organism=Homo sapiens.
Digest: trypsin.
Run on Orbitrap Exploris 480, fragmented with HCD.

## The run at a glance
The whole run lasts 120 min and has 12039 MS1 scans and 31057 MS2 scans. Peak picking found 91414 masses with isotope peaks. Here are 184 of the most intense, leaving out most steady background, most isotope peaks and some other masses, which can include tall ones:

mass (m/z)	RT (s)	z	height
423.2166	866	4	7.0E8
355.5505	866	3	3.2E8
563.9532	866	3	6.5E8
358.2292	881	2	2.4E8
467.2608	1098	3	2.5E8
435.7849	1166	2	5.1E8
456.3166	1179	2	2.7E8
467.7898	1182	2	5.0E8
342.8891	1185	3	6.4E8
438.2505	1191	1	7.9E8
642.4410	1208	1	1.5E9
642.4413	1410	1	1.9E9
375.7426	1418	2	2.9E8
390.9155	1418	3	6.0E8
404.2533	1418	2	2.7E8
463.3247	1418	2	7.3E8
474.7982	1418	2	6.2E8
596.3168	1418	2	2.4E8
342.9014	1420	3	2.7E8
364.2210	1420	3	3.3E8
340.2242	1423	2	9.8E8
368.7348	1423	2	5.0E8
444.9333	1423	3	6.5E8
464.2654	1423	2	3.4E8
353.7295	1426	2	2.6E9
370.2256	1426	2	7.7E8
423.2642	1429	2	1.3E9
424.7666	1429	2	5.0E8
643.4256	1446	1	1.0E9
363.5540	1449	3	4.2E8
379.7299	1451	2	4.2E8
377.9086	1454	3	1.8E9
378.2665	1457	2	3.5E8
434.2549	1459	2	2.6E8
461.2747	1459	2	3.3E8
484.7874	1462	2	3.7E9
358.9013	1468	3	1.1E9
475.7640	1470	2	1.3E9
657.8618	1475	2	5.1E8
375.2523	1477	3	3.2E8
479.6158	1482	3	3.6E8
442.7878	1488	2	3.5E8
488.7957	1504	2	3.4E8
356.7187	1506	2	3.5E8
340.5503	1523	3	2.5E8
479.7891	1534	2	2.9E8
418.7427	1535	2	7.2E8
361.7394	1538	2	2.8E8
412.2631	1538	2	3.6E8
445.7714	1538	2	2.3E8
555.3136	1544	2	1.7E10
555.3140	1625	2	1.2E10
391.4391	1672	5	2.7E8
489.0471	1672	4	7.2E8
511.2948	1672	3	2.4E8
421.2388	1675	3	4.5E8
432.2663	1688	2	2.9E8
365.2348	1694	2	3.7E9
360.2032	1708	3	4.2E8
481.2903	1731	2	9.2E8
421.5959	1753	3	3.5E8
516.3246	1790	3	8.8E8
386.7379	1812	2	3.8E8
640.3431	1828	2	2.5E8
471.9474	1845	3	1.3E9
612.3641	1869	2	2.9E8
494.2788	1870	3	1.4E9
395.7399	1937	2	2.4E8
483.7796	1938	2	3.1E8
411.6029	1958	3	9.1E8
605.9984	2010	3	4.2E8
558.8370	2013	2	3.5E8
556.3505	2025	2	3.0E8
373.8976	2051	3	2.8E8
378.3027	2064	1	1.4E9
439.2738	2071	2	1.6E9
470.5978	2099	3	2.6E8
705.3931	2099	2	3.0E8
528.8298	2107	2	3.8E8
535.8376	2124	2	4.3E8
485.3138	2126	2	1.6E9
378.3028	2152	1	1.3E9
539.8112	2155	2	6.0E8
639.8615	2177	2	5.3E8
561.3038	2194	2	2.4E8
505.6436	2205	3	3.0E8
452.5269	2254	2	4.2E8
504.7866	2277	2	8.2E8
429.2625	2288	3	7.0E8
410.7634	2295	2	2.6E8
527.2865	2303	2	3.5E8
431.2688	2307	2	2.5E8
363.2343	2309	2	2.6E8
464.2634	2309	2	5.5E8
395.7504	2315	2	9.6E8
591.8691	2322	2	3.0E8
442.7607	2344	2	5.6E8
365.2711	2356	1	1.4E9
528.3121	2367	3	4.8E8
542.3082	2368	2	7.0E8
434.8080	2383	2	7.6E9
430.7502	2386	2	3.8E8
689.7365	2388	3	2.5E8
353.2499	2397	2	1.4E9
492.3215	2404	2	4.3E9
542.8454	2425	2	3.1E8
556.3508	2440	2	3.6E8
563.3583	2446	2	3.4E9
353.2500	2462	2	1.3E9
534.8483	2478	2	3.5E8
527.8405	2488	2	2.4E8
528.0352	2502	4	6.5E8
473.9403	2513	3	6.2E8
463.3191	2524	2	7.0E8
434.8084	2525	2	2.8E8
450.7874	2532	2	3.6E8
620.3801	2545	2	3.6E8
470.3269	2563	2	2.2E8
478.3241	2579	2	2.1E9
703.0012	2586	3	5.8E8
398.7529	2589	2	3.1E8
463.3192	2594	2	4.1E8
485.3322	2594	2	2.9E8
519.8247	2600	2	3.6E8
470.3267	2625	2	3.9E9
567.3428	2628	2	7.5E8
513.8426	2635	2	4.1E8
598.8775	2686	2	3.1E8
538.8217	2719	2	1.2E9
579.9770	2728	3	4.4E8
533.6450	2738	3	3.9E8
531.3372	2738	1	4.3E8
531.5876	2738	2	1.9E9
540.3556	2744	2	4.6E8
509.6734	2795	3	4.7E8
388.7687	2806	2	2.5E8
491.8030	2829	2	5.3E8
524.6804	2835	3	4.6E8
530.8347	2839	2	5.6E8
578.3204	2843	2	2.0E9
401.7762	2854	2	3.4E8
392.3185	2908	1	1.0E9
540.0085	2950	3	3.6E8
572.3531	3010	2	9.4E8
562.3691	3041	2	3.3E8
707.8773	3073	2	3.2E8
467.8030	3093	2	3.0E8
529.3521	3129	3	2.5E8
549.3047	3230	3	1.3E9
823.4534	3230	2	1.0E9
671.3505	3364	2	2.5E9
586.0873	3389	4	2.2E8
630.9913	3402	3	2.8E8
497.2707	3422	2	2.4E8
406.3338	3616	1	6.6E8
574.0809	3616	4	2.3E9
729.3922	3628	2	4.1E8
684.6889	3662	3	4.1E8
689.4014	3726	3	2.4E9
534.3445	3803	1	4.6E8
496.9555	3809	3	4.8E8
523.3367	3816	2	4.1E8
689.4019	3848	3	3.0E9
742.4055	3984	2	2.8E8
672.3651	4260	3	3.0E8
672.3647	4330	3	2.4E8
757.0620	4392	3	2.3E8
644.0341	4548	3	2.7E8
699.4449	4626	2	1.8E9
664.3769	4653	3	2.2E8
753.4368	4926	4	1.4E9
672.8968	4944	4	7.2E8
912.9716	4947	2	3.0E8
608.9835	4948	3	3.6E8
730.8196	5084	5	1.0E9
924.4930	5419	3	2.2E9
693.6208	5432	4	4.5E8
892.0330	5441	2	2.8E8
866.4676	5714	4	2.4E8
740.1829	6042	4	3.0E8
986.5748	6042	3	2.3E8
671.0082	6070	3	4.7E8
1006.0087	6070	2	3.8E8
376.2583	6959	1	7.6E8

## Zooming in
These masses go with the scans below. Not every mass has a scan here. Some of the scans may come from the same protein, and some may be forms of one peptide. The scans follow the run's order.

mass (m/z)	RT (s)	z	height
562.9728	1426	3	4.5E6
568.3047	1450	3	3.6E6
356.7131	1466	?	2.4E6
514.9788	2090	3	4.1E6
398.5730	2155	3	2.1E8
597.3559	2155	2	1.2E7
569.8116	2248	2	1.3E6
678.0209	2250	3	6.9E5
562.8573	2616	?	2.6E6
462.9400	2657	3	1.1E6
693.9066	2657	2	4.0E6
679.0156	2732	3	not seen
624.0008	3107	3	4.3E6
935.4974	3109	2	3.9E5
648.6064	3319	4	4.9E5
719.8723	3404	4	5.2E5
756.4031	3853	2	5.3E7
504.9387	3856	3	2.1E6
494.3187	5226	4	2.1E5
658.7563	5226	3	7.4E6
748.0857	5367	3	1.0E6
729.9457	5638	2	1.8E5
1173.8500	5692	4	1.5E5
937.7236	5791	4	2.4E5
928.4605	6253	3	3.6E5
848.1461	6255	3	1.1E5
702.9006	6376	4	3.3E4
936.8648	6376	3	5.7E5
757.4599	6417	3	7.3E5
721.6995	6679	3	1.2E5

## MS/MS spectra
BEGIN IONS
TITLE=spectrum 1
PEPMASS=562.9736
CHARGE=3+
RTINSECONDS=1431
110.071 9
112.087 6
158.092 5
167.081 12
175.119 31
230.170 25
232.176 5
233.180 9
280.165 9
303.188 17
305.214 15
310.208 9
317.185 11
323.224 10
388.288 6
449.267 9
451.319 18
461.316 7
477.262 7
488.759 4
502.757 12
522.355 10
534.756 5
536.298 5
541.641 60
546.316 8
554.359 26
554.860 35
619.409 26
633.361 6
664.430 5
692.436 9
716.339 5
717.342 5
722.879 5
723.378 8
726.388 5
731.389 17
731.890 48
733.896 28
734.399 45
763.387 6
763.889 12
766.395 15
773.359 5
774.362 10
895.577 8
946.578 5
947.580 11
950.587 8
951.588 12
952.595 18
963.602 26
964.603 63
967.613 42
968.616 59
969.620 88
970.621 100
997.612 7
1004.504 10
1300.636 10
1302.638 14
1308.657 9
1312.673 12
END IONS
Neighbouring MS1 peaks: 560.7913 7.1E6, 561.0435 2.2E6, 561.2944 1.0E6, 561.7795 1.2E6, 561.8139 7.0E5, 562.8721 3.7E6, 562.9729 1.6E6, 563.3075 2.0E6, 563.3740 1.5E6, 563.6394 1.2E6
Identified fragments:
* 451.319 = y(1)
* 522.355 = y(2)
* 619.409 = y(3)
* 310.208 = y(3)^2+
* 461.316 = b(1)
* 633.361 = b(3)
* 317.185 = b(3)^2+
* 534.756 = b(7)^2+
* 1004.504 = b(7)-CH4SO
* 541.641 = prec-CH4SO^3+
* 112.087 = R-NH3 immonium
* 305.214 = tag ion
Proposed peptide: (+304.21)-RGDM(+15.99)SSNPAK(+304.21) (good, 90%)
Protein: Tenascin (TNC, P24821)

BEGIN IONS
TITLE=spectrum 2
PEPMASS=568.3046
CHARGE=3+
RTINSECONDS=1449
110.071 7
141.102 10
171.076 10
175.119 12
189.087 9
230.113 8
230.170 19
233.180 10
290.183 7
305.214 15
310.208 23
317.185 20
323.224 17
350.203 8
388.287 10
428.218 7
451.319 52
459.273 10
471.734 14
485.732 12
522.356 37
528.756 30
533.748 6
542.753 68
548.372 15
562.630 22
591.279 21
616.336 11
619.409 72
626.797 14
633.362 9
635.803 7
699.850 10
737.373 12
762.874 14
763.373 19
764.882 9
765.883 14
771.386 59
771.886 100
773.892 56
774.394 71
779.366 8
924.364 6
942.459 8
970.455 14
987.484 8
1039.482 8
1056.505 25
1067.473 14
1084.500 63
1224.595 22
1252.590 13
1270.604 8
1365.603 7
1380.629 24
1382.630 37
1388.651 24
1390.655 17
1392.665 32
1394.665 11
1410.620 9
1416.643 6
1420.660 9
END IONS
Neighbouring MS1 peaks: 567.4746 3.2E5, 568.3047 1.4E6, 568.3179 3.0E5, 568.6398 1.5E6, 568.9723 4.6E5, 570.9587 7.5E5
Compared with scan 1, the neutral mass is about 15.99 Da heavier. Recurring here: scan 1's b(3), b(3)^2+, y(1), y(2), y(3) and y(3)^2+. Shifted by that mass, divided by the ion's charge: scan 1's b(7)^2+ to 542.753.
Identified fragments:
* 451.319 = y(1)
* 522.356 = y(2)
* 619.409 = y(3)
* 310.208 = y(3)^2+
* 633.362 = b(3)
* 317.185 = b(3)^2+
* 970.455 = b(6)
* 485.732 = b(6)^2+
* 1084.500 = b(7)
* 542.753 = b(7)^2+
* 591.279 = b(8)^2+
* 1252.590 = b(9)
* 626.797 = b(9)^2+
* 616.336 = b(3)-NH3
* 779.366 = b(4)-NH3
* 1067.473 = b(7)-NH3
* 533.748 = b(7)-H2O^2+
* 942.459 = a(6)
* 1056.505 = a(7)
* 1224.595 = a(9)
* 562.630 = prec-NH3^3+
* 305.214 = tag ion
Proposed peptide: (+304.21)-RGDM(+31.99)SSNPAK(+304.21) (good, 90%)
Protein: Tenascin (TNC, P24821)

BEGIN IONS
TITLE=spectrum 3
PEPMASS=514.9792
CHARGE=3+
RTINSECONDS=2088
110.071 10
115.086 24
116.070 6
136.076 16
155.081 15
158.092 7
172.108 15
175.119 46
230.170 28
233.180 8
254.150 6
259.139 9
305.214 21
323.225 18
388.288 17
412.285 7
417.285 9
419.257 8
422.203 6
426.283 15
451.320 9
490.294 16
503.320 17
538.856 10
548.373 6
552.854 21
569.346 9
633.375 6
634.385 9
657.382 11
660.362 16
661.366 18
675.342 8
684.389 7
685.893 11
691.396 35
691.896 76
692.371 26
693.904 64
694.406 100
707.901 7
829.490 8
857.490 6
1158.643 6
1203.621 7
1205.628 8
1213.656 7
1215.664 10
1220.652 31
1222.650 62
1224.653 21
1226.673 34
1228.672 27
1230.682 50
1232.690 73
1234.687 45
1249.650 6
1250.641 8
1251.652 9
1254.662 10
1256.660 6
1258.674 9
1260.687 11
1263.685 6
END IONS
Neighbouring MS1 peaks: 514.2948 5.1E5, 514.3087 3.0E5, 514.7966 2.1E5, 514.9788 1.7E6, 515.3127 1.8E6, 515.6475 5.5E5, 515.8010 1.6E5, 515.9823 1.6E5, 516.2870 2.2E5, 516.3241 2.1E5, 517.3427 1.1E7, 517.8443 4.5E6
Identified fragments:
* 175.119 = y(1)
* 692.371 = y(6)
* 419.257 = b(1)
* 426.283 = b(2)^2+
* 503.320 = b(4)^2+
* 552.854 = b(5)^2+
* 634.385 = b(6)^2+
* 158.092 = y(1)-NH3
* 259.139 = y(2)-NH3
* 422.203 = y(3)-NH3
* 675.342 = y(6)-NH3
* 136.076 = Y immonium
* 305.214 = tag ion
Proposed peptide: (+304.21)-NK(+304.21)PGVYTR (firm, 99%)
Protein: Suppressor of tumorigenicity 14 protein (ST14, Q9Y5Y6) (or a close relative)

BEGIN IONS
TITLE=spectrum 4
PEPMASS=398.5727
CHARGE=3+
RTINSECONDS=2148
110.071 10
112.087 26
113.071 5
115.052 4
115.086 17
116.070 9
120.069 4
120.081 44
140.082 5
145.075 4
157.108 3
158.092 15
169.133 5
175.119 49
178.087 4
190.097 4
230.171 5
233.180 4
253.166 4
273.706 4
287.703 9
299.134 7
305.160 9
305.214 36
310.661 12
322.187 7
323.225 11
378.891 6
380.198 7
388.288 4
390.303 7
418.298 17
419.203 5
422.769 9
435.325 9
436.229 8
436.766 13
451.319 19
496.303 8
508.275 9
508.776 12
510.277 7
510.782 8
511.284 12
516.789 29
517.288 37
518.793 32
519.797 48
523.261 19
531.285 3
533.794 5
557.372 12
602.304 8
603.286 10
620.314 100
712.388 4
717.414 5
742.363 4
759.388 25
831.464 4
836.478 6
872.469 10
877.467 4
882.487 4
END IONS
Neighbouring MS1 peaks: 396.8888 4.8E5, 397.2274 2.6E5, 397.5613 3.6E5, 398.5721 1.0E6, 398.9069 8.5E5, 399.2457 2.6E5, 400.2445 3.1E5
Identified fragments:
* 175.119 = y(1)
* 322.187 = y(2)
* 436.229 = y(3)
* 523.261 = y(4)
* 620.314 = y(5)
* 310.661 = y(5)^2+
* 418.298 = b(1)
* 287.703 = b(2)^2+
* 436.766 = b(5)^2+
* 157.108 = y(1)-H2O
* 158.092 = y(1)-NH3
* 305.160 = y(2)-NH3
* 419.203 = y(3)-NH3
* 602.304 = y(5)-H2O
* 603.286 = y(5)-NH3
* 759.388 = y(6)-NH3
* 380.198 = y(6)-NH3^2+
* 557.372 = b(2)-NH3
* 390.303 = a(1)
* 299.134 = int(PSN)
* 112.087 = R-NH3 immonium
* 120.081 = F immonium
* 305.214 = tag ion
Proposed peptide: (+304.21)-LRPSNFR (firm, 99%)
Protein: Tenascin (TNC, P24821) (or a close relative)

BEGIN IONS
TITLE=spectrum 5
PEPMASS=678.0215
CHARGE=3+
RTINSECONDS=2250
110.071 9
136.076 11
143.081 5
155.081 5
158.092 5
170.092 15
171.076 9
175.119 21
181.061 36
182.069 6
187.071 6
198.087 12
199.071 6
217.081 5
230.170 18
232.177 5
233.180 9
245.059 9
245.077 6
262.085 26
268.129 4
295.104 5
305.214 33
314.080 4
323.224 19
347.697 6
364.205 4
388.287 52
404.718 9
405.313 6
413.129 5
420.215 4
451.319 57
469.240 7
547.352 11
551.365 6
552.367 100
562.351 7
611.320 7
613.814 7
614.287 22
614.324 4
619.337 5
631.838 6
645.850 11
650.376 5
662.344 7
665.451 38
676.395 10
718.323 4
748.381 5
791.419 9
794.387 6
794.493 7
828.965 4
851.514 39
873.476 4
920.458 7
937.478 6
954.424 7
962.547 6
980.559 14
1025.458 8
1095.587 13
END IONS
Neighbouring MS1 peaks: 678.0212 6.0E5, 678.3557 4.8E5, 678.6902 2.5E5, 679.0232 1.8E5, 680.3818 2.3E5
Identified fragments:
* 451.319 = y(1)
* 552.367 = y(2)
* 665.451 = y(3)
* 794.493 = y(4)
* 851.514 = y(5)
* 980.559 = y(6)
* 1095.587 = y(7)
* 828.965 = y(9)^2+
* 262.085 = b(2)
* 404.718 = b(4)^2+
* 937.478 = b(5)
* 469.240 = b(5)^2+
* 962.547 = y(6)-H2O
* 198.087 = b(2)-CH4SO
* 245.059 = b(2)-NH3
* 873.476 = b(5)-CH4SO
* 187.071 = int(EG)
* 217.081 = int(ED-CO)
* 245.077 = int(ED)
* 547.352 = int(NK(+304.21))
* 562.351 = int(K(+304.21)E)
* 676.395 = int(NK(+304.21)E)
* 791.419 = int(NK(+304.21)ED)
* 305.214 = tag ion
Proposed peptide: NM(+15.99)NK(+304.21)EDEGEITK(+304.21) (firm, 99%)
Protein: Tenascin (TNC, P24821)

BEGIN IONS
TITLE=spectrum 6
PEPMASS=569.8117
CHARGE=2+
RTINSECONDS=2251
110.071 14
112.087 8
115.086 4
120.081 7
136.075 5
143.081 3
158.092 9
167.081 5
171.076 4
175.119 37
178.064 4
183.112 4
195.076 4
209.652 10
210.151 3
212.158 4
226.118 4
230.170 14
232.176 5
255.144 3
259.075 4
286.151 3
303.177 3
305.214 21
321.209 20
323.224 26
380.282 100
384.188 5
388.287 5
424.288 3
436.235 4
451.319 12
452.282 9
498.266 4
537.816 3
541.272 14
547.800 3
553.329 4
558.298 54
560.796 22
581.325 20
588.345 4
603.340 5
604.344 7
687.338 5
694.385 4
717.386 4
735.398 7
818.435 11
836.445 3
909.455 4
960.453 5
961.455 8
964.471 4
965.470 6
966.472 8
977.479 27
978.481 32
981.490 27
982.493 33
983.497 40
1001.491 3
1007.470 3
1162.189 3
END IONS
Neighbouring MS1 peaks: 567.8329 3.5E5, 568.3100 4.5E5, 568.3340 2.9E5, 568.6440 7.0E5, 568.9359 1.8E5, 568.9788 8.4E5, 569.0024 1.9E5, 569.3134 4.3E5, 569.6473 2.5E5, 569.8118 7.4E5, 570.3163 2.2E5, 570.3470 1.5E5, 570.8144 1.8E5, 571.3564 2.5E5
Identified fragments:
* 175.119 = y(1)
* 303.177 = y(2)
* 558.298 = y(5)
* 687.338 = y(6)
* 452.282 = b(1)
* 581.325 = b(2)
* 735.398 = b(4)
* 836.445 = b(5)
* 158.092 = y(1)-NH3
* 286.151 = y(2)-NH3
* 541.272 = y(5)-NH3
* 717.386 = b(4)-H2O
* 818.435 = b(5)-H2O
* 424.288 = a(1)
* 553.329 = a(2)
* 384.188 = int(PGTQ)
* 112.087 = R-NH3 immonium
* 120.081 = F immonium
* 305.214 = tag ion
Proposed peptide: (+304.21)-FEPGTQR (good, 95%)
Protein: MOB kinase activator 3A (MOB3A, Q96BX8) (or a close relative)

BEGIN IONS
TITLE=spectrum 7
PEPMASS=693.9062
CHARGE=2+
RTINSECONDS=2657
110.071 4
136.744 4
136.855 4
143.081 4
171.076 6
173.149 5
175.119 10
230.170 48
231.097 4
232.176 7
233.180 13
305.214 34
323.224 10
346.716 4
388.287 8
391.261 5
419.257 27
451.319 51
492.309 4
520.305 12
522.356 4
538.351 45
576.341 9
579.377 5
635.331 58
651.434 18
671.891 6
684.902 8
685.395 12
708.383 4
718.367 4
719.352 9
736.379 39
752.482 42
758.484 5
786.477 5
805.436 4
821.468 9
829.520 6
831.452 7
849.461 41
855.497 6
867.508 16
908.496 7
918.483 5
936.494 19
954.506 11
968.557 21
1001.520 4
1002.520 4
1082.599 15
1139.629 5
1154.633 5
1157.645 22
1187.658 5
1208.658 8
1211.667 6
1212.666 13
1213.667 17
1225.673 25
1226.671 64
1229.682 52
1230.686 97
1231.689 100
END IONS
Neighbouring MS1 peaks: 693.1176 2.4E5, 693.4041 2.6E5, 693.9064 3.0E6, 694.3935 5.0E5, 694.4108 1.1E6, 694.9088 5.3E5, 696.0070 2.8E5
Identified fragments:
* 451.319 = y(1)
* 538.351 = y(2)
* 651.434 = y(3)
* 752.482 = y(4)
* 867.508 = y(5)
* 968.557 = y(6)
* 419.257 = b(1)
* 520.305 = b(2)
* 635.331 = b(3)
* 736.379 = b(4)
* 849.461 = b(5)
* 936.494 = b(6)
* 718.367 = b(4)-H2O
* 719.352 = b(4)-NH3
* 831.452 = b(5)-H2O
* 918.483 = b(6)-H2O
* 391.261 = a(1)
* 492.309 = a(2)
* 708.383 = a(4)
* 821.468 = a(5)
* 908.496 = a(6)
* 684.902 = prec-H2O^2+
* 685.395 = prec-NH3^2+
* 305.214 = tag ion
Proposed peptide: (+304.21)-NTDTLSK(+304.21) (firm, 99%)
Protein: Filaggrin (FLG, P20930) (or a close relative), a common contaminant

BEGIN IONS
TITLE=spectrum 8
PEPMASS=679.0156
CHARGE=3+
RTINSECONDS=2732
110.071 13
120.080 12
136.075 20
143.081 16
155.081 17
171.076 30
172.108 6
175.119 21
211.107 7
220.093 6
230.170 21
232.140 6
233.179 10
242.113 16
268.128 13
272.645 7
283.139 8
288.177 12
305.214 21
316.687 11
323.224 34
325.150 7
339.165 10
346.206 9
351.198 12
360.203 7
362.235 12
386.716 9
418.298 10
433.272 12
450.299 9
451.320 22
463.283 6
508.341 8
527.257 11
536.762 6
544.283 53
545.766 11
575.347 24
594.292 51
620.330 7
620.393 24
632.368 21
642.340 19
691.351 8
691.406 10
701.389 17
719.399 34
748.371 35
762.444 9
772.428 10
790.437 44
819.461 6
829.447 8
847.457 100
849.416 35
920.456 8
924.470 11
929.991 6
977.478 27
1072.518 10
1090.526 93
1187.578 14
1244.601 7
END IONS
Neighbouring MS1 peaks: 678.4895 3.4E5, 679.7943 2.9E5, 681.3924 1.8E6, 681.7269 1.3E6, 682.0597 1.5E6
Identified fragments:
* 175.119 = y(1)
* 1090.526 = y(10)
* 545.766 = y(10)^2+
* 362.235 = b(1)
* 632.368 = b(4)
* 719.399 = b(5)
* 1072.518 = b(8)
* 536.762 = b(8)^2+
* 701.389 = b(5)-H2O
* 691.406 = a(5)
* 110.071 = H immonium
* 305.214 = tag ion
Proposed peptide: (+304.21)-GQAASSHEQARSSAGER picked at isotope +2 (tentative, 45%)
Protein: Filaggrin (FLG, P20930), a common contaminant, if the peptide is right

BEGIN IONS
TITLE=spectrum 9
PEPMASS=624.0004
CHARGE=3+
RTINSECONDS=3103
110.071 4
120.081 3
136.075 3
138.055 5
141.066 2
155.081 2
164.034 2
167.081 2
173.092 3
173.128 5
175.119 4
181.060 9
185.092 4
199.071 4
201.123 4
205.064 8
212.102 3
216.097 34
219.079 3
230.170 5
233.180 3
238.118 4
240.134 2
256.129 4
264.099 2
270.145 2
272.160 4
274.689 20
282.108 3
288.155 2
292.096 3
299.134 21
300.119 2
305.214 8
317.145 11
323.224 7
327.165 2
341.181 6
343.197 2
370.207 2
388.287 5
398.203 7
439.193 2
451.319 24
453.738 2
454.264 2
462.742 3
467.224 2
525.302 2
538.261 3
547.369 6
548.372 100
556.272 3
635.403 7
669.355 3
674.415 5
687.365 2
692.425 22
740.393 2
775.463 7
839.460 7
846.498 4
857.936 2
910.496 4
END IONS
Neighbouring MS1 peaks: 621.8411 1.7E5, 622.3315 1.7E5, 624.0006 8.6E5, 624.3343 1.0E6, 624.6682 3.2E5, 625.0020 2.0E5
Identified fragments:
* 451.319 = y(1)
* 548.372 = y(2)
* 274.689 = y(2)^2+
* 635.403 = y(3)
* 692.425 = y(4)
* 839.460 = y(5)
* 910.496 = y(6)
* 216.097 = b(2)
* 317.145 = b(3)
* 687.365 = b(7)
* 674.415 = y(4)-H2O
* 775.463 = y(5)-CH4SO
* 846.498 = y(6)-CH4SO
* 199.071 = b(2)-NH3
* 299.134 = b(3)-H2O
* 300.119 = b(3)-NH3
* 398.203 = b(4)-H2O
* 556.272 = b(6)-H2O
* 669.355 = b(7)-H2O
* 740.393 = b(8)-H2O
* 155.081 = int(AT-H2O)
* 167.081 = int(SP-H2O)
* 173.092 = int(AT)
* 173.128 = int(TV-CO)
* 185.092 = int(SP)
* 201.123 = int(TV)
* 205.064 = int(M(+15.99)G)
* 219.079 = int(AM(+15.99))
* 270.145 = int(TVS-H2O)
* 272.160 = int(SAI)
* 288.155 = int(TVS)
* 292.096 = int(M(+15.99)GS)
* 343.197 = int(SAIA)
* 305.214 = tag ion
Proposed peptide: SQTVSAIATTAM(+15.99)GSPK(+304.21) (firm, 99%)
Protein: Tenascin (TNC, P24821)

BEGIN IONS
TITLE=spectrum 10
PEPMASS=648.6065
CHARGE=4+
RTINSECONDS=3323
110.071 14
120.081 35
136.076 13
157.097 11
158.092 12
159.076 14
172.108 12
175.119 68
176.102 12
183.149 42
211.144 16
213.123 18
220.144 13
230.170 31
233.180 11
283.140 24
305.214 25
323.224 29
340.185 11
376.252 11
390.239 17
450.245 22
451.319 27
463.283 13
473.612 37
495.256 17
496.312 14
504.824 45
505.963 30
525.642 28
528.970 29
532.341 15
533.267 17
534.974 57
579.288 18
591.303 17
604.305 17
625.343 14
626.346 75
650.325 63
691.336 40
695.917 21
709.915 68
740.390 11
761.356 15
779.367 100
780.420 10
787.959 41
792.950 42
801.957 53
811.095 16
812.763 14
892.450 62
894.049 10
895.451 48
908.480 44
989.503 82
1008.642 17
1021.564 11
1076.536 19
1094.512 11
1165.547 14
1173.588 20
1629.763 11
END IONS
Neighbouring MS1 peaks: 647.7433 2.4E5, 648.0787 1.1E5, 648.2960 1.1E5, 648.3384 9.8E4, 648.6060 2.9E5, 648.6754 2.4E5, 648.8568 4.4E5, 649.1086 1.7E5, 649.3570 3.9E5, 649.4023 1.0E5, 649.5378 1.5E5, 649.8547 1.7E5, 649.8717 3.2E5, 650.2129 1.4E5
Identified fragments:
* 175.119 = y(1)
* 450.245 = y(3)
* 579.288 = y(4)
* 650.325 = y(5)
* 779.367 = y(6)
* 892.450 = y(7)
* 989.503 = y(8)
* 495.256 = y(8)^2+
* 1076.536 = y(9)
* 1173.588 = y(10)
* 1008.642 = b(3)
* 504.824 = b(3)^2+
* 709.915 = b(7)^2+
* 473.612 = b(7)^3+
* 505.963 = b(8)^3+
* 801.957 = b(9)^2+
* 534.974 = b(9)^3+
* 158.092 = y(1)-NH3
* 761.356 = y(6)-H2O
* 496.312 = b(3)-NH3^2+
* 792.950 = b(9)-H2O^2+
* 183.149 = int(PL-CO)
* 211.144 = int(PL)
* 340.185 = int(PLE)
* 120.081 = F immonium
* 305.214 = tag ion
Proposed peptide: (+304.21)-K(+304.21)RDPPSEPSPLEAEFQR (firm, 99%)
Protein: Receptor-type tyrosine-protein phosphatase C (PTPRC, P08575)

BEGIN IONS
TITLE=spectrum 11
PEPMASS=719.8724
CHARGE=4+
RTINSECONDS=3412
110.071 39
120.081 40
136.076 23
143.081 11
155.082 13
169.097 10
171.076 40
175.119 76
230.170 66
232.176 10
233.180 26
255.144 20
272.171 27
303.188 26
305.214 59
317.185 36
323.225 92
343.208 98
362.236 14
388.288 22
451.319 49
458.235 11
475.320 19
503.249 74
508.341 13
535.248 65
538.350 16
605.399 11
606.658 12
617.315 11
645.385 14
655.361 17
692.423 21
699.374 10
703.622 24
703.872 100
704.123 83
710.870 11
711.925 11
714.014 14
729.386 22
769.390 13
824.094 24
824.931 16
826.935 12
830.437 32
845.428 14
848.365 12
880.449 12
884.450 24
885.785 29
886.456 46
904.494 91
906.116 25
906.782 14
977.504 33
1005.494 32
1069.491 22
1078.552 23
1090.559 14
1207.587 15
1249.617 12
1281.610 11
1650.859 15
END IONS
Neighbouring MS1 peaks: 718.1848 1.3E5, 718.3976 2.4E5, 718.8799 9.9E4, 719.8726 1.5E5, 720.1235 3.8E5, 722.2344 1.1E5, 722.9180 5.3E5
Identified fragments:
* 175.119 = y(1)
* 272.171 = y(2)
* 343.208 = y(3)
* 458.235 = y(4)
* 729.386 = y(7)
* 830.437 = y(8)
* 977.504 = y(9)
* 1078.552 = y(10)
* 1207.587 = y(11)
* 904.494 = y(14)^2+
* 317.185 = b(3)^2+
* 1069.491 = b(7)
* 535.248 = b(7)^2+
* 769.390 = b(16)^3+
* 845.428 = b(18)^3+
* 255.144 = y(2)-NH3
* 1005.494 = b(7)-CH4SO
* 826.935 = b(10)-NH3^2+
* 703.872 = prec-CH4SO^4+
* 120.081 = F immonium
* 305.214 = tag ion
* 704.123 = prec-CH4SO^4+ 13C
Proposed peptide: (+304.21)-RGDM(+15.99)SSN(+0.98)PAK(+304.21)ETFTTGLDAPR (good, 95%)
Protein: Tenascin (TNC, P24821)

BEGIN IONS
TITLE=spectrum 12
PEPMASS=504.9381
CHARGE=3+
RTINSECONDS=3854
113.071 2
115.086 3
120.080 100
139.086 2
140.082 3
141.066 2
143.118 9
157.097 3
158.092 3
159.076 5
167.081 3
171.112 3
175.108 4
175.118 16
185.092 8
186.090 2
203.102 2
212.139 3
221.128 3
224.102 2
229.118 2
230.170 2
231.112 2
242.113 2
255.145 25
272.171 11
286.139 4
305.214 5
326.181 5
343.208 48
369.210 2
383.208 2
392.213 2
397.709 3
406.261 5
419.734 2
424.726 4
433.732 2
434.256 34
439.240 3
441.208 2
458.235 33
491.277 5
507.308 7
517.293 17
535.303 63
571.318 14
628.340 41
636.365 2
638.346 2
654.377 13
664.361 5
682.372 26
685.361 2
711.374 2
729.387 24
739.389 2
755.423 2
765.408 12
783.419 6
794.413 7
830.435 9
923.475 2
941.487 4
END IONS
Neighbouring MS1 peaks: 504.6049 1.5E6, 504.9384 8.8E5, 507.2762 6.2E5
Identified fragments:
* 175.118 = y(1)
* 272.171 = y(2)
* 343.208 = y(3)
* 458.235 = y(4)
* 571.318 = y(5)
* 628.340 = y(6)
* 729.387 = y(7)
* 830.435 = y(8)
* 434.256 = b(1)
* 535.303 = b(2)
* 682.372 = b(3)
* 783.419 = b(4)
* 941.487 = b(6)
* 158.092 = y(1)-NH3
* 255.145 = y(2)-NH3
* 326.181 = y(3)-NH3
* 441.208 = y(4)-NH3
* 711.374 = y(7)-H2O
* 517.293 = b(2)-H2O
* 664.361 = b(3)-H2O
* 765.408 = b(4)-H2O
* 923.475 = b(6)-H2O
* 406.261 = a(1)
* 507.308 = a(2)
* 654.377 = a(3)
* 755.423 = a(4)
* 141.066 = int(TG-H2O)
* 143.118 = int(GL-CO)
* 159.076 = int(TG)
* 171.112 = int(GL)
* 175.108 = int(TT-CO)
* 185.092 = int(TT-H2O)
* 203.102 = int(TT)
* 229.118 = int(LD)
* 286.139 = int(GLD)
* 120.080 = F immonium
* 305.214 = tag ion
Proposed peptide: (+304.21)-ETFTTGLDAPR picked at isotope +1 (firm, 99%)
Protein: Tenascin (TNC, P24821)

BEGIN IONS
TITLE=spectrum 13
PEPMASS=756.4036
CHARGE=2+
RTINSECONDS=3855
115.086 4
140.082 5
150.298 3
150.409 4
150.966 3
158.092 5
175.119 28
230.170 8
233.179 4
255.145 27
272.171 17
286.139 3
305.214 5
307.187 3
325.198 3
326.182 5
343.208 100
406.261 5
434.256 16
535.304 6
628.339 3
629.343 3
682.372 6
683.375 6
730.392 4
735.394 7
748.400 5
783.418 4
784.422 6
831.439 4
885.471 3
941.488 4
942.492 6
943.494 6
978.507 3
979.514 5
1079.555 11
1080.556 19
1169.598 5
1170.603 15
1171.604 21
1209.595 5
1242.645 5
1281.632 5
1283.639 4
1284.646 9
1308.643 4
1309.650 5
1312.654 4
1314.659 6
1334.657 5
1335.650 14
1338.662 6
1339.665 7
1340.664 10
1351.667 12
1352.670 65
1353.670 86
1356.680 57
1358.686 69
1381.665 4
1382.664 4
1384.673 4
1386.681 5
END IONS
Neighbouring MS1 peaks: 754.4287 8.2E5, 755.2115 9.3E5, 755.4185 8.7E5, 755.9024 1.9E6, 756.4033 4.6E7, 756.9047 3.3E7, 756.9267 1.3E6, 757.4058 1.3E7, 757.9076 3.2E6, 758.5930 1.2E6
Compared with scan 11, the neutral mass is about 1364.67 Da lighter. The peaks in common include scan 11's y(1), y(2) and y(3).
Identified fragments:
* 175.119 = y(1)
* 272.171 = y(2)
* 343.208 = y(3)
* 628.339 = y(6)
* 434.256 = b(1)
* 535.304 = b(2)
* 682.372 = b(3)
* 783.418 = b(4)
* 941.488 = b(6)
* 1169.598 = b(8)
* 158.092 = y(1)-NH3
* 255.145 = y(2)-NH3
* 325.198 = y(3)-H2O
* 326.182 = y(3)-NH3
* 406.261 = a(1)
* 286.139 = int(GLD)
* 305.214 = tag ion
Proposed peptide: (+304.21)-ETFTTGLDAPR (firm, 99%)
Protein: Tenascin (TNC, P24821)

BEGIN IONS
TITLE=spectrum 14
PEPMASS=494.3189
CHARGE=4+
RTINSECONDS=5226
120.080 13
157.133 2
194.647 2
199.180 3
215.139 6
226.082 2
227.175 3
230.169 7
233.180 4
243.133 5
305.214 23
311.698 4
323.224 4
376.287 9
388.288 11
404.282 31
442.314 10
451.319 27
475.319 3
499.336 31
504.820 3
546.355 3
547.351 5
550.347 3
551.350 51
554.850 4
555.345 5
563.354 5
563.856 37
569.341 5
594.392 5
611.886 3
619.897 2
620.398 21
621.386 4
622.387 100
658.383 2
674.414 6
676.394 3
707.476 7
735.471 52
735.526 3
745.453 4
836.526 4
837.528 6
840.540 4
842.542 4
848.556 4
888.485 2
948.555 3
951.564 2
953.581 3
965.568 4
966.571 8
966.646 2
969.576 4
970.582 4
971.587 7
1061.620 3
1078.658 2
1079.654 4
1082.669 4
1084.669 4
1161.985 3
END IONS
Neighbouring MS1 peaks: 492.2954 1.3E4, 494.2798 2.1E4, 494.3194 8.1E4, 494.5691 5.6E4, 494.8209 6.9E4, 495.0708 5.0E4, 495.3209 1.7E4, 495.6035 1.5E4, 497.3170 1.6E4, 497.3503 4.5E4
Identified fragments:
* 451.319 = y(1)
* 442.314 = y(2)^2+
* 499.336 = y(3)^2+
* 563.856 = y(4)^2+
* 620.398 = y(5)^2+
* 404.282 = b(1)
* 551.350 = b(2)
* 622.387 = b(3)
* 735.471 = b(4)
* 848.556 = b(5)
* 554.850 = y(4)-H2O^2+
* 555.345 = y(4)-NH3^2+
* 611.886 = y(5)-NH3^2+
* 376.287 = a(1)
* 594.392 = a(3)
* 707.476 = a(4)
* 199.180 = int(IL-CO)
* 215.139 = int(LE-CO)
* 227.175 = int(IL)
* 243.133 = int(LE)
* 547.351 = int(NK(+304.21))
* 658.383 = int(ENK(+304.21)-H2O)
* 676.394 = int(ENK(+304.21))
* 120.080 = F immonium
* 305.214 = tag ion
Proposed peptide: (+304.21)-VFAILENK(+304.21)K(+304.21) (firm, 99%)
Protein: Tenascin (TNC, P24821)

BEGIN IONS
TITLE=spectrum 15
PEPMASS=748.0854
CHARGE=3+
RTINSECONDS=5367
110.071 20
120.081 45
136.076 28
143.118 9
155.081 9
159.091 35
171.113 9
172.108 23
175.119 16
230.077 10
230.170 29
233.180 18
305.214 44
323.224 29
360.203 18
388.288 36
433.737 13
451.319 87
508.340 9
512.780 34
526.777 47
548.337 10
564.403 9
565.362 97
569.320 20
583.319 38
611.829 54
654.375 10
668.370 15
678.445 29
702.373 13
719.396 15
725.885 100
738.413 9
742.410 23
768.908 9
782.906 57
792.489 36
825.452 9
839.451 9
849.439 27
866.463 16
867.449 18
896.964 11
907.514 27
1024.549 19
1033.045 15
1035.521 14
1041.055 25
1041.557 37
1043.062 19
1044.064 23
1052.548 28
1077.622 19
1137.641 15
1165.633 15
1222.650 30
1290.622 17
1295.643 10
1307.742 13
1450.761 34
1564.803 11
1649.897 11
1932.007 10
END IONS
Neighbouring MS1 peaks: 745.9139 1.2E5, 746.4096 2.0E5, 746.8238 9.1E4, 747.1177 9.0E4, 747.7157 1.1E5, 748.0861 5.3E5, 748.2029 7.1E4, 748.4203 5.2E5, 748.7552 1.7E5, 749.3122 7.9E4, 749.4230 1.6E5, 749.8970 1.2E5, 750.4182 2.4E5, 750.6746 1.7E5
Identified fragments:
* 451.319 = y(1)
* 565.362 = y(2)
* 678.445 = y(3)
* 792.489 = y(4)
* 907.514 = y(5)
* 1077.622 = y(7)
* 719.396 = b(3)
* 360.203 = b(3)^2+
* 866.463 = b(4)
* 433.737 = b(4)^2+
* 1052.548 = b(5)
* 526.777 = b(5)^2+
* 1165.633 = b(6)
* 583.319 = b(6)^2+
* 1222.650 = b(7)
* 611.829 = b(7)^2+
* 668.370 = b(8)^2+
* 1450.761 = b(9)
* 725.885 = b(9)^2+
* 1564.803 = b(10)
* 782.906 = b(10)^2+
* 839.451 = b(11)^2+
* 548.337 = y(2)-NH3
* 702.373 = b(3)-NH3
* 849.439 = b(4)-NH3
* 1035.521 = b(5)-NH3
* 1024.549 = a(5)
* 1137.641 = a(6)
* 742.410 = prec-NH3^3+
* 143.118 = int(LG-CO)
* 171.113 = int(LG)
* 230.077 = int(DN)
* 120.081 = F immonium
* 159.091 = W immonium
* 305.214 = tag ion
Proposed peptide: (+304.21)-REEFWLGLDNLNK(+304.21) (firm, 99%)
Protein: Tenascin (TNC, P24821)

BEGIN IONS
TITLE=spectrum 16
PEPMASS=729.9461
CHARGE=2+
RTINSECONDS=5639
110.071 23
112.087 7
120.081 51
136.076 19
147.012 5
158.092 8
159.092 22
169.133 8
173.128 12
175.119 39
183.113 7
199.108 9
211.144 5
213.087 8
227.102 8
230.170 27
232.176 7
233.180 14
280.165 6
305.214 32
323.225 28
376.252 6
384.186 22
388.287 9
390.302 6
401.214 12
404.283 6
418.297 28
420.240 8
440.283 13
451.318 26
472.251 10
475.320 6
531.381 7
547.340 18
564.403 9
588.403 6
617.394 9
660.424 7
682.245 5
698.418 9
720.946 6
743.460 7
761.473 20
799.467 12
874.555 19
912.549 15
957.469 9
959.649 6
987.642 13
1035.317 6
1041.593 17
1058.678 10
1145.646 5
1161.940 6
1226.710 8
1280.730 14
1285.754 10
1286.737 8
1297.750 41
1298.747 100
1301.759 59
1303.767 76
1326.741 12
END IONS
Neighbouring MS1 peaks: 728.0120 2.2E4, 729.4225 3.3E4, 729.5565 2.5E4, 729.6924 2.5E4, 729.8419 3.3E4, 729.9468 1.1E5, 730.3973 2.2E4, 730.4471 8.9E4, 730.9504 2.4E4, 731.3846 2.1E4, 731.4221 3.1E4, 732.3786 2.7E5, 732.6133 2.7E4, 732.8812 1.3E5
Identified fragments:
* 175.119 = y(1)
* 401.214 = y(3)
* 472.251 = y(4)
* 698.418 = y(6)
* 799.467 = y(7)
* 912.549 = y(8)
* 1041.593 = y(9)
* 418.297 = b(1)
* 547.340 = b(2)
* 660.424 = b(3)
* 761.473 = b(4)
* 874.555 = b(5)
* 987.642 = b(6)
* 1058.678 = b(7)
* 158.092 = y(1)-NH3
* 384.186 = y(3)-NH3
* 743.460 = b(4)-H2O
* 390.302 = a(1)
* 959.649 = a(6)
* 720.946 = prec-H2O^2+
* 112.087 = R-NH3 immonium
* 305.214 = tag ion
Proposed peptide: (+304.21)-LEITLLAPER (firm, 99%)
Protein: Tenascin (TNC, P24821)

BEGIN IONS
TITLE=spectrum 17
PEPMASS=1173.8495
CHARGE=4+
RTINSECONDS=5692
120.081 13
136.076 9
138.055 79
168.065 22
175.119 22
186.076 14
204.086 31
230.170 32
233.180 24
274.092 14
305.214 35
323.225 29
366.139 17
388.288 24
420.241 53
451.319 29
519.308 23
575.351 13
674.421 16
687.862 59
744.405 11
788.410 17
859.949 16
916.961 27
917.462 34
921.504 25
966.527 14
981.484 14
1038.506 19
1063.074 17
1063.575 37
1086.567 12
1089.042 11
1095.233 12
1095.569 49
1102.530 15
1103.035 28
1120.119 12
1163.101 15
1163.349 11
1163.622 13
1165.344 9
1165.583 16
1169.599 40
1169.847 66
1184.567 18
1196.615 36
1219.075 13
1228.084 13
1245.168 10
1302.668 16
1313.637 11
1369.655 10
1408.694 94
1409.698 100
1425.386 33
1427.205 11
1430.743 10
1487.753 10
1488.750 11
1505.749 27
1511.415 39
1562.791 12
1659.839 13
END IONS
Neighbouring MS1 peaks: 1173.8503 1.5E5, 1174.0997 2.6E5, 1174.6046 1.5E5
Identified fragments:
* 175.119 = y(1)
* 575.351 = y(5)
* 674.421 = y(6)
* 966.527 = y(8)
* 1095.569 = y(9)
* 1196.615 = y(10)
* 1408.694 = y(12)
* 1063.074 = y(16)^2+
* 1487.753 = y(23)^2+
* 420.241 = b(1)
* 519.308 = b(2)
* 788.410 = b(5)
* 687.862 = b(10)^2+
* 744.405 = b(11)^2+
* 916.961 = b(14)^2+
* 981.484 = b(15)^2+
* 1038.506 = b(16)^2+
* 1102.530 = b(17)^2+
* 1369.655 = b(22)^2+
* 1095.233 = b(24)^3+
* 1219.075 = b(19)-NH3^2+
* 136.076 = Y immonium
* 305.214 = tag ion
* 917.462 = b(14)^2+ 13C
* 1063.575 = y(16)^2+ 13C
* 1103.035 = b(17)^2+ 13C
* 1409.698 = y(12) 13C
Proposed peptide: (+304.21)-DVPGDRTTIDLTEDENQYSIGNLK(+304.21)PDTEYEVSLISR picked at isotope +1 (good, 90%)
Protein: Tenascin (TNC, P24821)

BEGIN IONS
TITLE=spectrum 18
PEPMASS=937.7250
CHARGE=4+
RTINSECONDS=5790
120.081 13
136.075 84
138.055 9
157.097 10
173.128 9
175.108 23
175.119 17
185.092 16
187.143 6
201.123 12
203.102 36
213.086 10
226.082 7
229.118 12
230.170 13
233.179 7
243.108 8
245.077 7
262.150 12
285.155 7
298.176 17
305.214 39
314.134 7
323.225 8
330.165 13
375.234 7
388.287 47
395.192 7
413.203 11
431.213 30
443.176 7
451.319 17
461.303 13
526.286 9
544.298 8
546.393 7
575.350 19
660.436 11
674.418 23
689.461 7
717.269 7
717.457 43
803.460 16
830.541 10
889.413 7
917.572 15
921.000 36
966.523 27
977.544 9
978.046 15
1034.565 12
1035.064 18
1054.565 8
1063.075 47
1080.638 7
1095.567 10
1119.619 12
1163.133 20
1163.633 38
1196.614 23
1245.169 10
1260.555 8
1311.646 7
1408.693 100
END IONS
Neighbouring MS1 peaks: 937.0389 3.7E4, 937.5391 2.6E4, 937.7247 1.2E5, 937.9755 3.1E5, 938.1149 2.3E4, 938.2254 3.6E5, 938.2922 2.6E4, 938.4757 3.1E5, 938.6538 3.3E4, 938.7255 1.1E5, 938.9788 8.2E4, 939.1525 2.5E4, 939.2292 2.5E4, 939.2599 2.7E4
Identified fragments:
* 175.119 = y(1)
* 262.150 = y(2)
* 375.234 = y(3)
* 575.350 = y(5)
* 674.418 = y(6)
* 803.460 = y(7)
* 966.523 = y(8)
* 1095.567 = y(9)
* 1196.614 = y(10)
* 1311.646 = y(11)
* 1408.693 = y(12)
* 921.000 = y(13)^2+
* 977.544 = y(14)^2+
* 1034.565 = y(15)^2+
* 1063.075 = y(16)^2+
* 1119.619 = y(17)^2+
* 1163.133 = y(18)^2+
* 203.102 = b(2)
* 431.213 = b(4)
* 544.298 = b(5)
* 889.413 = b(8)
* 1260.555 = b(11)
* 1054.565 = y(16)-NH3^2+
* 185.092 = b(2)-H2O
* 298.176 = b(3)-H2O
* 413.203 = b(4)-H2O
* 526.286 = b(5)-H2O
* 175.108 = a(2)
* 173.128 = int(SI-CO)
* 201.123 = int(SI)
* 213.086 = int(PD)
* 229.118 = int(ID)
* 243.108 = int(NQ)
* 245.077 = int(ED)
* 285.155 = int(IGN)
* 314.134 = int(PDT)
* 330.165 = int(TID)
* 443.176 = int(PDTE)
* 546.393 = int(LK(+304.21))
* 660.436 = int(NLK(+304.21))
* 717.457 = int(GNLK(+304.21))
* 136.075 = Y immonium
* 305.214 = tag ion
* 978.046 = y(14)^2+ 13C
* 1035.064 = y(15)^2+ 13C
* 1163.633 = y(18)^2+ 13C
Proposed peptide: TTIDLTEDENQYSIGNLK(+304.21)PDTEYEVSLISR (firm, 99%)
Protein: Tenascin (TNC, P24821)

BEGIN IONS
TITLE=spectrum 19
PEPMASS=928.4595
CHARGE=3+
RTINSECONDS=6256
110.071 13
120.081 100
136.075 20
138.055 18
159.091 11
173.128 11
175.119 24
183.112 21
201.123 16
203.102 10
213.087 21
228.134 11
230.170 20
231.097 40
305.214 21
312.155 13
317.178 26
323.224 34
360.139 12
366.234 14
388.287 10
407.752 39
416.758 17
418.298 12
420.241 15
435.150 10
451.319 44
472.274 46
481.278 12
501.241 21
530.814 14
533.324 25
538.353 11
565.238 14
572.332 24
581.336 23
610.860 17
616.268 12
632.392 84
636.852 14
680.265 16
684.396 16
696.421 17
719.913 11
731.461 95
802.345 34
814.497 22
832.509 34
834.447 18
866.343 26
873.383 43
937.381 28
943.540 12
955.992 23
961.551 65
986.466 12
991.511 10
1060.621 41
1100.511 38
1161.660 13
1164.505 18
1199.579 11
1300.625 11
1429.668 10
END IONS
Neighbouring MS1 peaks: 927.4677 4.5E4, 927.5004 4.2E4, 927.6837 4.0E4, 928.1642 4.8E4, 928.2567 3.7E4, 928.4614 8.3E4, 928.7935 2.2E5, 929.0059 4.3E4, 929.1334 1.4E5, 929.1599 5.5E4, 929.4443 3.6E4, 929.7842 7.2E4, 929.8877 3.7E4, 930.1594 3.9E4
Identified fragments:
* 175.119 = y(1)
* 565.238 = y(4)
* 680.265 = y(5)
* 866.343 = y(6)
* 937.381 = y(7)
* 1164.505 = y(9)
* 420.241 = b(1)
* 533.324 = b(2)
* 632.392 = b(3)
* 731.461 = b(4)
* 832.509 = b(5)
* 961.551 = b(6)
* 1060.621 = b(7)
* 1161.660 = b(8)
* 501.241 = y(4)-CH4SO
* 616.268 = y(5)-CH4SO
* 802.345 = y(6)-CH4SO
* 873.383 = y(7)-CH4SO
* 986.466 = y(8)-CH4SO
* 1100.511 = y(9)-CH4SO
* 1199.579 = y(10)-CH4SO
* 1300.625 = y(11)-CH4SO
* 1429.668 = y(12)-CH4SO
* 814.497 = b(5)-H2O
* 943.540 = b(6)-H2O
* 360.139 = int(TEE)
* 159.091 = W immonium
* 305.214 = tag ion
Proposed peptide: (+304.21)-DLVVTEVTEETVNLAWDNEM(+15.99)R (firm, 99%)
Protein: Tenascin (TNC, P24821)

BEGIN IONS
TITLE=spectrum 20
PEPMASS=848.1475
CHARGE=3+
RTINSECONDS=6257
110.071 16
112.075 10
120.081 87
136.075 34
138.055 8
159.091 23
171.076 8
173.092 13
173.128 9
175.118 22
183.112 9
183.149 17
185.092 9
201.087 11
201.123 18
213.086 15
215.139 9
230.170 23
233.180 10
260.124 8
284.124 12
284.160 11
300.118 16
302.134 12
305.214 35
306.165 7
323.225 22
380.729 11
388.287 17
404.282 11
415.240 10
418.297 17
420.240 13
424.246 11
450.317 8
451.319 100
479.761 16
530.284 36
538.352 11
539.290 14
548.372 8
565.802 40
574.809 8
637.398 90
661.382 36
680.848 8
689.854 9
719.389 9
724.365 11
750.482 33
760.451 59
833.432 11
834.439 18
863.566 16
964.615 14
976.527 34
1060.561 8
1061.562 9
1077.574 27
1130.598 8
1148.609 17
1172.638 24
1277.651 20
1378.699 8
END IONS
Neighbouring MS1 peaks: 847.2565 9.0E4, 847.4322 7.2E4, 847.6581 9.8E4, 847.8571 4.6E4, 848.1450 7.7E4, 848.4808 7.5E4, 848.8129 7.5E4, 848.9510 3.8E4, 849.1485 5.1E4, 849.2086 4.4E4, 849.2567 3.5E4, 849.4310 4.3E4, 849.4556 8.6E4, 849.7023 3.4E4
Identified fragments:
* 451.319 = y(1)
* 637.398 = y(2)
* 750.482 = y(3)
* 863.566 = y(4)
* 964.615 = y(5)
* 420.240 = b(1)
* 661.382 = b(3)
* 760.451 = b(4)
* 976.527 = b(6)
* 1077.574 = b(7)
* 1148.609 = b(8)
* 1277.651 = b(9)
* 1378.699 = b(10)
* 1130.598 = b(8)-H2O
* 284.124 = int(ETA-H2O)
* 302.134 = int(ETA)
* 159.091 = W immonium
* 305.214 = tag ion
Proposed peptide: (+304.21)-DLQVSETAETSLTLLWK(+304.21) (firm, 99%)
Protein: Tenascin (TNC, P24821)

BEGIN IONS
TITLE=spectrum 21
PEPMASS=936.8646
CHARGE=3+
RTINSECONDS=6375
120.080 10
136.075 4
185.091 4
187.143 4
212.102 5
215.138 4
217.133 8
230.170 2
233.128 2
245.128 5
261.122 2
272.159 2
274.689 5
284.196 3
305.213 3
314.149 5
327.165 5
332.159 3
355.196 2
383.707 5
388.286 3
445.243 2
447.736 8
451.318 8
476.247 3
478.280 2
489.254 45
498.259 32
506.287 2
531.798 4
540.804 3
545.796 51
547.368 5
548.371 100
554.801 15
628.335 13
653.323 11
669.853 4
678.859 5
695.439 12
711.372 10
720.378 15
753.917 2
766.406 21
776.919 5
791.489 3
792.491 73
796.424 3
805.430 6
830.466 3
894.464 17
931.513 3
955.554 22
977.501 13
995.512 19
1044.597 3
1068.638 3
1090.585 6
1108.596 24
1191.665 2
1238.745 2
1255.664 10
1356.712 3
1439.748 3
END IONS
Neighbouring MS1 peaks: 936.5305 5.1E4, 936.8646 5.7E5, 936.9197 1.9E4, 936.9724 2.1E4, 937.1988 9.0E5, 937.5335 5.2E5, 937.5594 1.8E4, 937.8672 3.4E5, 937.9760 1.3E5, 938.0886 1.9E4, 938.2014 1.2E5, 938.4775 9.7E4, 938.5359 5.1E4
Identified fragments:
* 451.318 = y(1)
* 548.371 = y(2)
* 274.689 = y(2)^2+
* 695.439 = y(3)
* 792.491 = y(4)
* 955.554 = y(5)
* 478.280 = y(5)^2+
* 1068.638 = y(6)
* 1238.745 = y(8)
* 506.287 = b(2)
* 653.323 = b(3)
* 766.406 = b(4)
* 894.464 = b(5)
* 995.512 = b(6)
* 1108.596 = b(7)
* 1255.664 = b(8)
* 1356.712 = b(9)
* 830.466 = b(5)-CH4SO
* 931.513 = b(6)-CH4SO
* 977.501 = b(6)-H2O
* 1044.597 = b(7)-CH4SO
* 1090.585 = b(7)-H2O
* 1191.665 = b(8)-CH4SO
* 1439.748 = b(10)-H2O
* 187.143 = int(TI-CO)
* 215.138 = int(TI)
* 217.133 = int(PF-CO)
* 233.128 = int(YP-CO)
* 245.128 = int(PF)
* 261.122 = int(YP)
* 272.159 = int(TIG)
* 284.196 = int(IGL)
* 120.080 = F immonium
* 136.075 = Y immonium
* 305.213 = tag ion
Proposed peptide: (+304.21)-SNM(+15.99)IQTIFTTIGLLYPFPK(+304.21) (firm, 99%)
Protein: Tenascin (TNC, P24821)

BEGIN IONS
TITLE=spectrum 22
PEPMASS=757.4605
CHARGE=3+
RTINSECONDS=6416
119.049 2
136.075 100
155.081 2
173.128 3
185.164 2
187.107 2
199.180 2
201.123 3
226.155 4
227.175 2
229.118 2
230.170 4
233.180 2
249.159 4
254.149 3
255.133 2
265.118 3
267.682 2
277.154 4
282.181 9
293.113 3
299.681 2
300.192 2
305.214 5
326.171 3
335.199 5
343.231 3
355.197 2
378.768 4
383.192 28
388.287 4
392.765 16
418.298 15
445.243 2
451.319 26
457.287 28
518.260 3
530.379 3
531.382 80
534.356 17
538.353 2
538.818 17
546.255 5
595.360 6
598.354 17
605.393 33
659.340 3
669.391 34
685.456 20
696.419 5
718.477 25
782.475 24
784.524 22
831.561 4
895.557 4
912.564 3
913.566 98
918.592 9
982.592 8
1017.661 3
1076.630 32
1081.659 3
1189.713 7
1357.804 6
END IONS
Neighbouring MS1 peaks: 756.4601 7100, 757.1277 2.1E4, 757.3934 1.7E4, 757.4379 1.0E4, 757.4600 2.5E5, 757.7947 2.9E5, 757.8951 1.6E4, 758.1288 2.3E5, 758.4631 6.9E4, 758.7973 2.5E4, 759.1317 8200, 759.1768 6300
Identified fragments:
* 451.319 = y(1)
* 598.354 = y(2)
* 299.681 = y(2)^2+
* 669.391 = y(3)
* 335.199 = y(3)^2+
* 782.475 = y(4)
* 895.557 = y(5)
* 982.592 = y(6)
* 1081.659 = y(7)
* 1357.804 = y(9)
* 418.298 = b(1)
* 531.382 = b(2)
* 685.456 = b(4)
* 784.524 = b(5)
* 913.566 = b(6)
* 1076.630 = b(7)
* 1189.713 = b(8)
* 534.356 = y(2)-CH4SO
* 267.682 = y(2)-CH4SO^2+
* 605.393 = y(3)-CH4SO
* 718.477 = y(4)-CH4SO
* 831.561 = y(5)-CH4SO
* 918.592 = y(6)-CH4SO
* 1017.661 = y(7)-CH4SO
* 155.081 = int(PG)
* 173.128 = int(SI-CO)
* 187.107 = int(VS)
* 199.180 = int(II-CO)
* 201.123 = int(SI)
* 227.175 = int(II)
* 229.118 = int(VE)
* 249.159 = int(YL-CO)
* 254.149 = int(PGV)
* 265.118 = int(EY-CO)
* 277.154 = int(YL)
* 282.181 = int(LVS-H2O)
* 293.113 = int(EY)
* 300.192 = int(LVS)
* 383.192 = int(PGVE)
* 445.243 = int(IIAM(+15.99))
* 546.255 = int(PGVEY)
* 659.340 = int(PGVEYL)
* 136.075 = Y immonium
* 305.214 = tag ion
Proposed peptide: (+304.21)-LIPGVEYLVSIIAM(+15.99)K(+304.21) (firm, 99%)
Protein: Tenascin (TNC, P24821)

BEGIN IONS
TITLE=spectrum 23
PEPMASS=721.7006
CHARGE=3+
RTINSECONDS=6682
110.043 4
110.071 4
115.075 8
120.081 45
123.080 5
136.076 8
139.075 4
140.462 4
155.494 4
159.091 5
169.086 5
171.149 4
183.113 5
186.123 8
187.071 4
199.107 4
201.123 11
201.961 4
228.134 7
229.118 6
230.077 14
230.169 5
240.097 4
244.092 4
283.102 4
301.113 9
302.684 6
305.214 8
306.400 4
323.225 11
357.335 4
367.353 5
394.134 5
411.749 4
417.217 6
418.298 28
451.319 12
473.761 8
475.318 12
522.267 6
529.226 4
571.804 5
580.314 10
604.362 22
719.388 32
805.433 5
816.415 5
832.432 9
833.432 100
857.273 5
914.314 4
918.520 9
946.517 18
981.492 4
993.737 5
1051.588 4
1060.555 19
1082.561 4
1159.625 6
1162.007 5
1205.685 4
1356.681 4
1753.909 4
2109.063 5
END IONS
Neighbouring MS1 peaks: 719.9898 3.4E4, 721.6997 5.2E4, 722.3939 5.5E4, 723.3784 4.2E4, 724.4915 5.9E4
Identified fragments: no assignments
Proposed peptide: unknown

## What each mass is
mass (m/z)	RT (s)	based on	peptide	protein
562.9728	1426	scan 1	(+304.21)-RGDM(+15.99)SSNPAK(+304.21)	TNC
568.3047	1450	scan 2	(+304.21)-RGDM(+31.99)SSNPAK(+304.21)	TNC
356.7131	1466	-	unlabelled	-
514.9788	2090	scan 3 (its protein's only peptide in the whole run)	(+304.21)-NK(+304.21)PGVYTR	ST14 (or a close relative) (rests on one peptide)
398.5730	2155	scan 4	(+304.21)-LRPSNFR	TNC (or a close relative)
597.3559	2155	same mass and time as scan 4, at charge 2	(+304.21)-LRPSNFR	TNC (or a close relative)
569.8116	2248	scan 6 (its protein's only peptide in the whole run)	(+304.21)-FEPGTQR	MOB3A (or a close relative) (rests on one peptide)
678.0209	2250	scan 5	NM(+15.99)NK(+304.21)EDEGEITK(+304.21)	TNC
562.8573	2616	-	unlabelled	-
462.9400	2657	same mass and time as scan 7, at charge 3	(+304.21)-NTDTLSK(+304.21)	FLG (or a close relative), a contaminant
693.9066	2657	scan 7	(+304.21)-NTDTLSK(+304.21)	FLG (or a close relative), a contaminant
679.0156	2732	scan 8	(+304.21)-GQAASSHEQARSSAGER picked at isotope +2 (only a guess)	FLG, a contaminant, if the peptide is right
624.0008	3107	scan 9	SQTVSAIATTAM(+15.99)GSPK(+304.21)	TNC
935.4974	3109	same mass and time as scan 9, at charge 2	SQTVSAIATTAM(+15.99)GSPK(+304.21)	TNC
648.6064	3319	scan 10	(+304.21)-K(+304.21)RDPPSEPSPLEAEFQR	PTPRC
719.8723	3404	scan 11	(+304.21)-RGDM(+15.99)SSN(+0.98)PAK(+304.21)ETFTTGLDAPR	TNC
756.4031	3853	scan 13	(+304.21)-ETFTTGLDAPR	TNC
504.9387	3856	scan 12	(+304.21)-ETFTTGLDAPR picked at isotope +1	TNC
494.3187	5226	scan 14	(+304.21)-VFAILENK(+304.21)K(+304.21)	TNC
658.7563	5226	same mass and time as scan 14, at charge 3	(+304.21)-VFAILENK(+304.21)K(+304.21)	TNC
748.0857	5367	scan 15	(+304.21)-REEFWLGLDNLNK(+304.21)	TNC
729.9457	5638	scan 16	(+304.21)-LEITLLAPER	TNC
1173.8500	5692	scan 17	(+304.21)-DVPGDRTTIDLTEDENQYSIGNLK(+304.21)PDTEYEVSLISR picked at isotope +1	TNC
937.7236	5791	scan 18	TTIDLTEDENQYSIGNLK(+304.21)PDTEYEVSLISR	TNC
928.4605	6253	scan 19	(+304.21)-DLVVTEVTEETVNLAWDNEM(+15.99)R	TNC
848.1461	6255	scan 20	(+304.21)-DLQVSETAETSLTLLWK(+304.21)	TNC
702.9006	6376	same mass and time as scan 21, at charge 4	(+304.21)-SNM(+15.99)IQTIFTTIGLLYPFPK(+304.21)	TNC
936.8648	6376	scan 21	(+304.21)-SNM(+15.99)IQTIFTTIGLLYPFPK(+304.21)	TNC
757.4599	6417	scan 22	(+304.21)-LIPGVEYLVSIIAM(+15.99)K(+304.21)	TNC
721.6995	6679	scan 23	unlabelled	-

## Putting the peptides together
- Scans 1, 2, 4, 5, 9, 11, 12, 13, 14, 15, 16, 17, 18, 19, 20, 21 and 22: 15 peptides of Tenascin (TNC, P24821). These scans cover residues 628-648, 692-700, 748-759, 841-897, 990-1006, 1664-1673, 1699-1714, 1769-1783, 1964-1982, 2051-2063 and 2186-2192 of its 2201 residues. 1 of the peptides could also come from a close relative.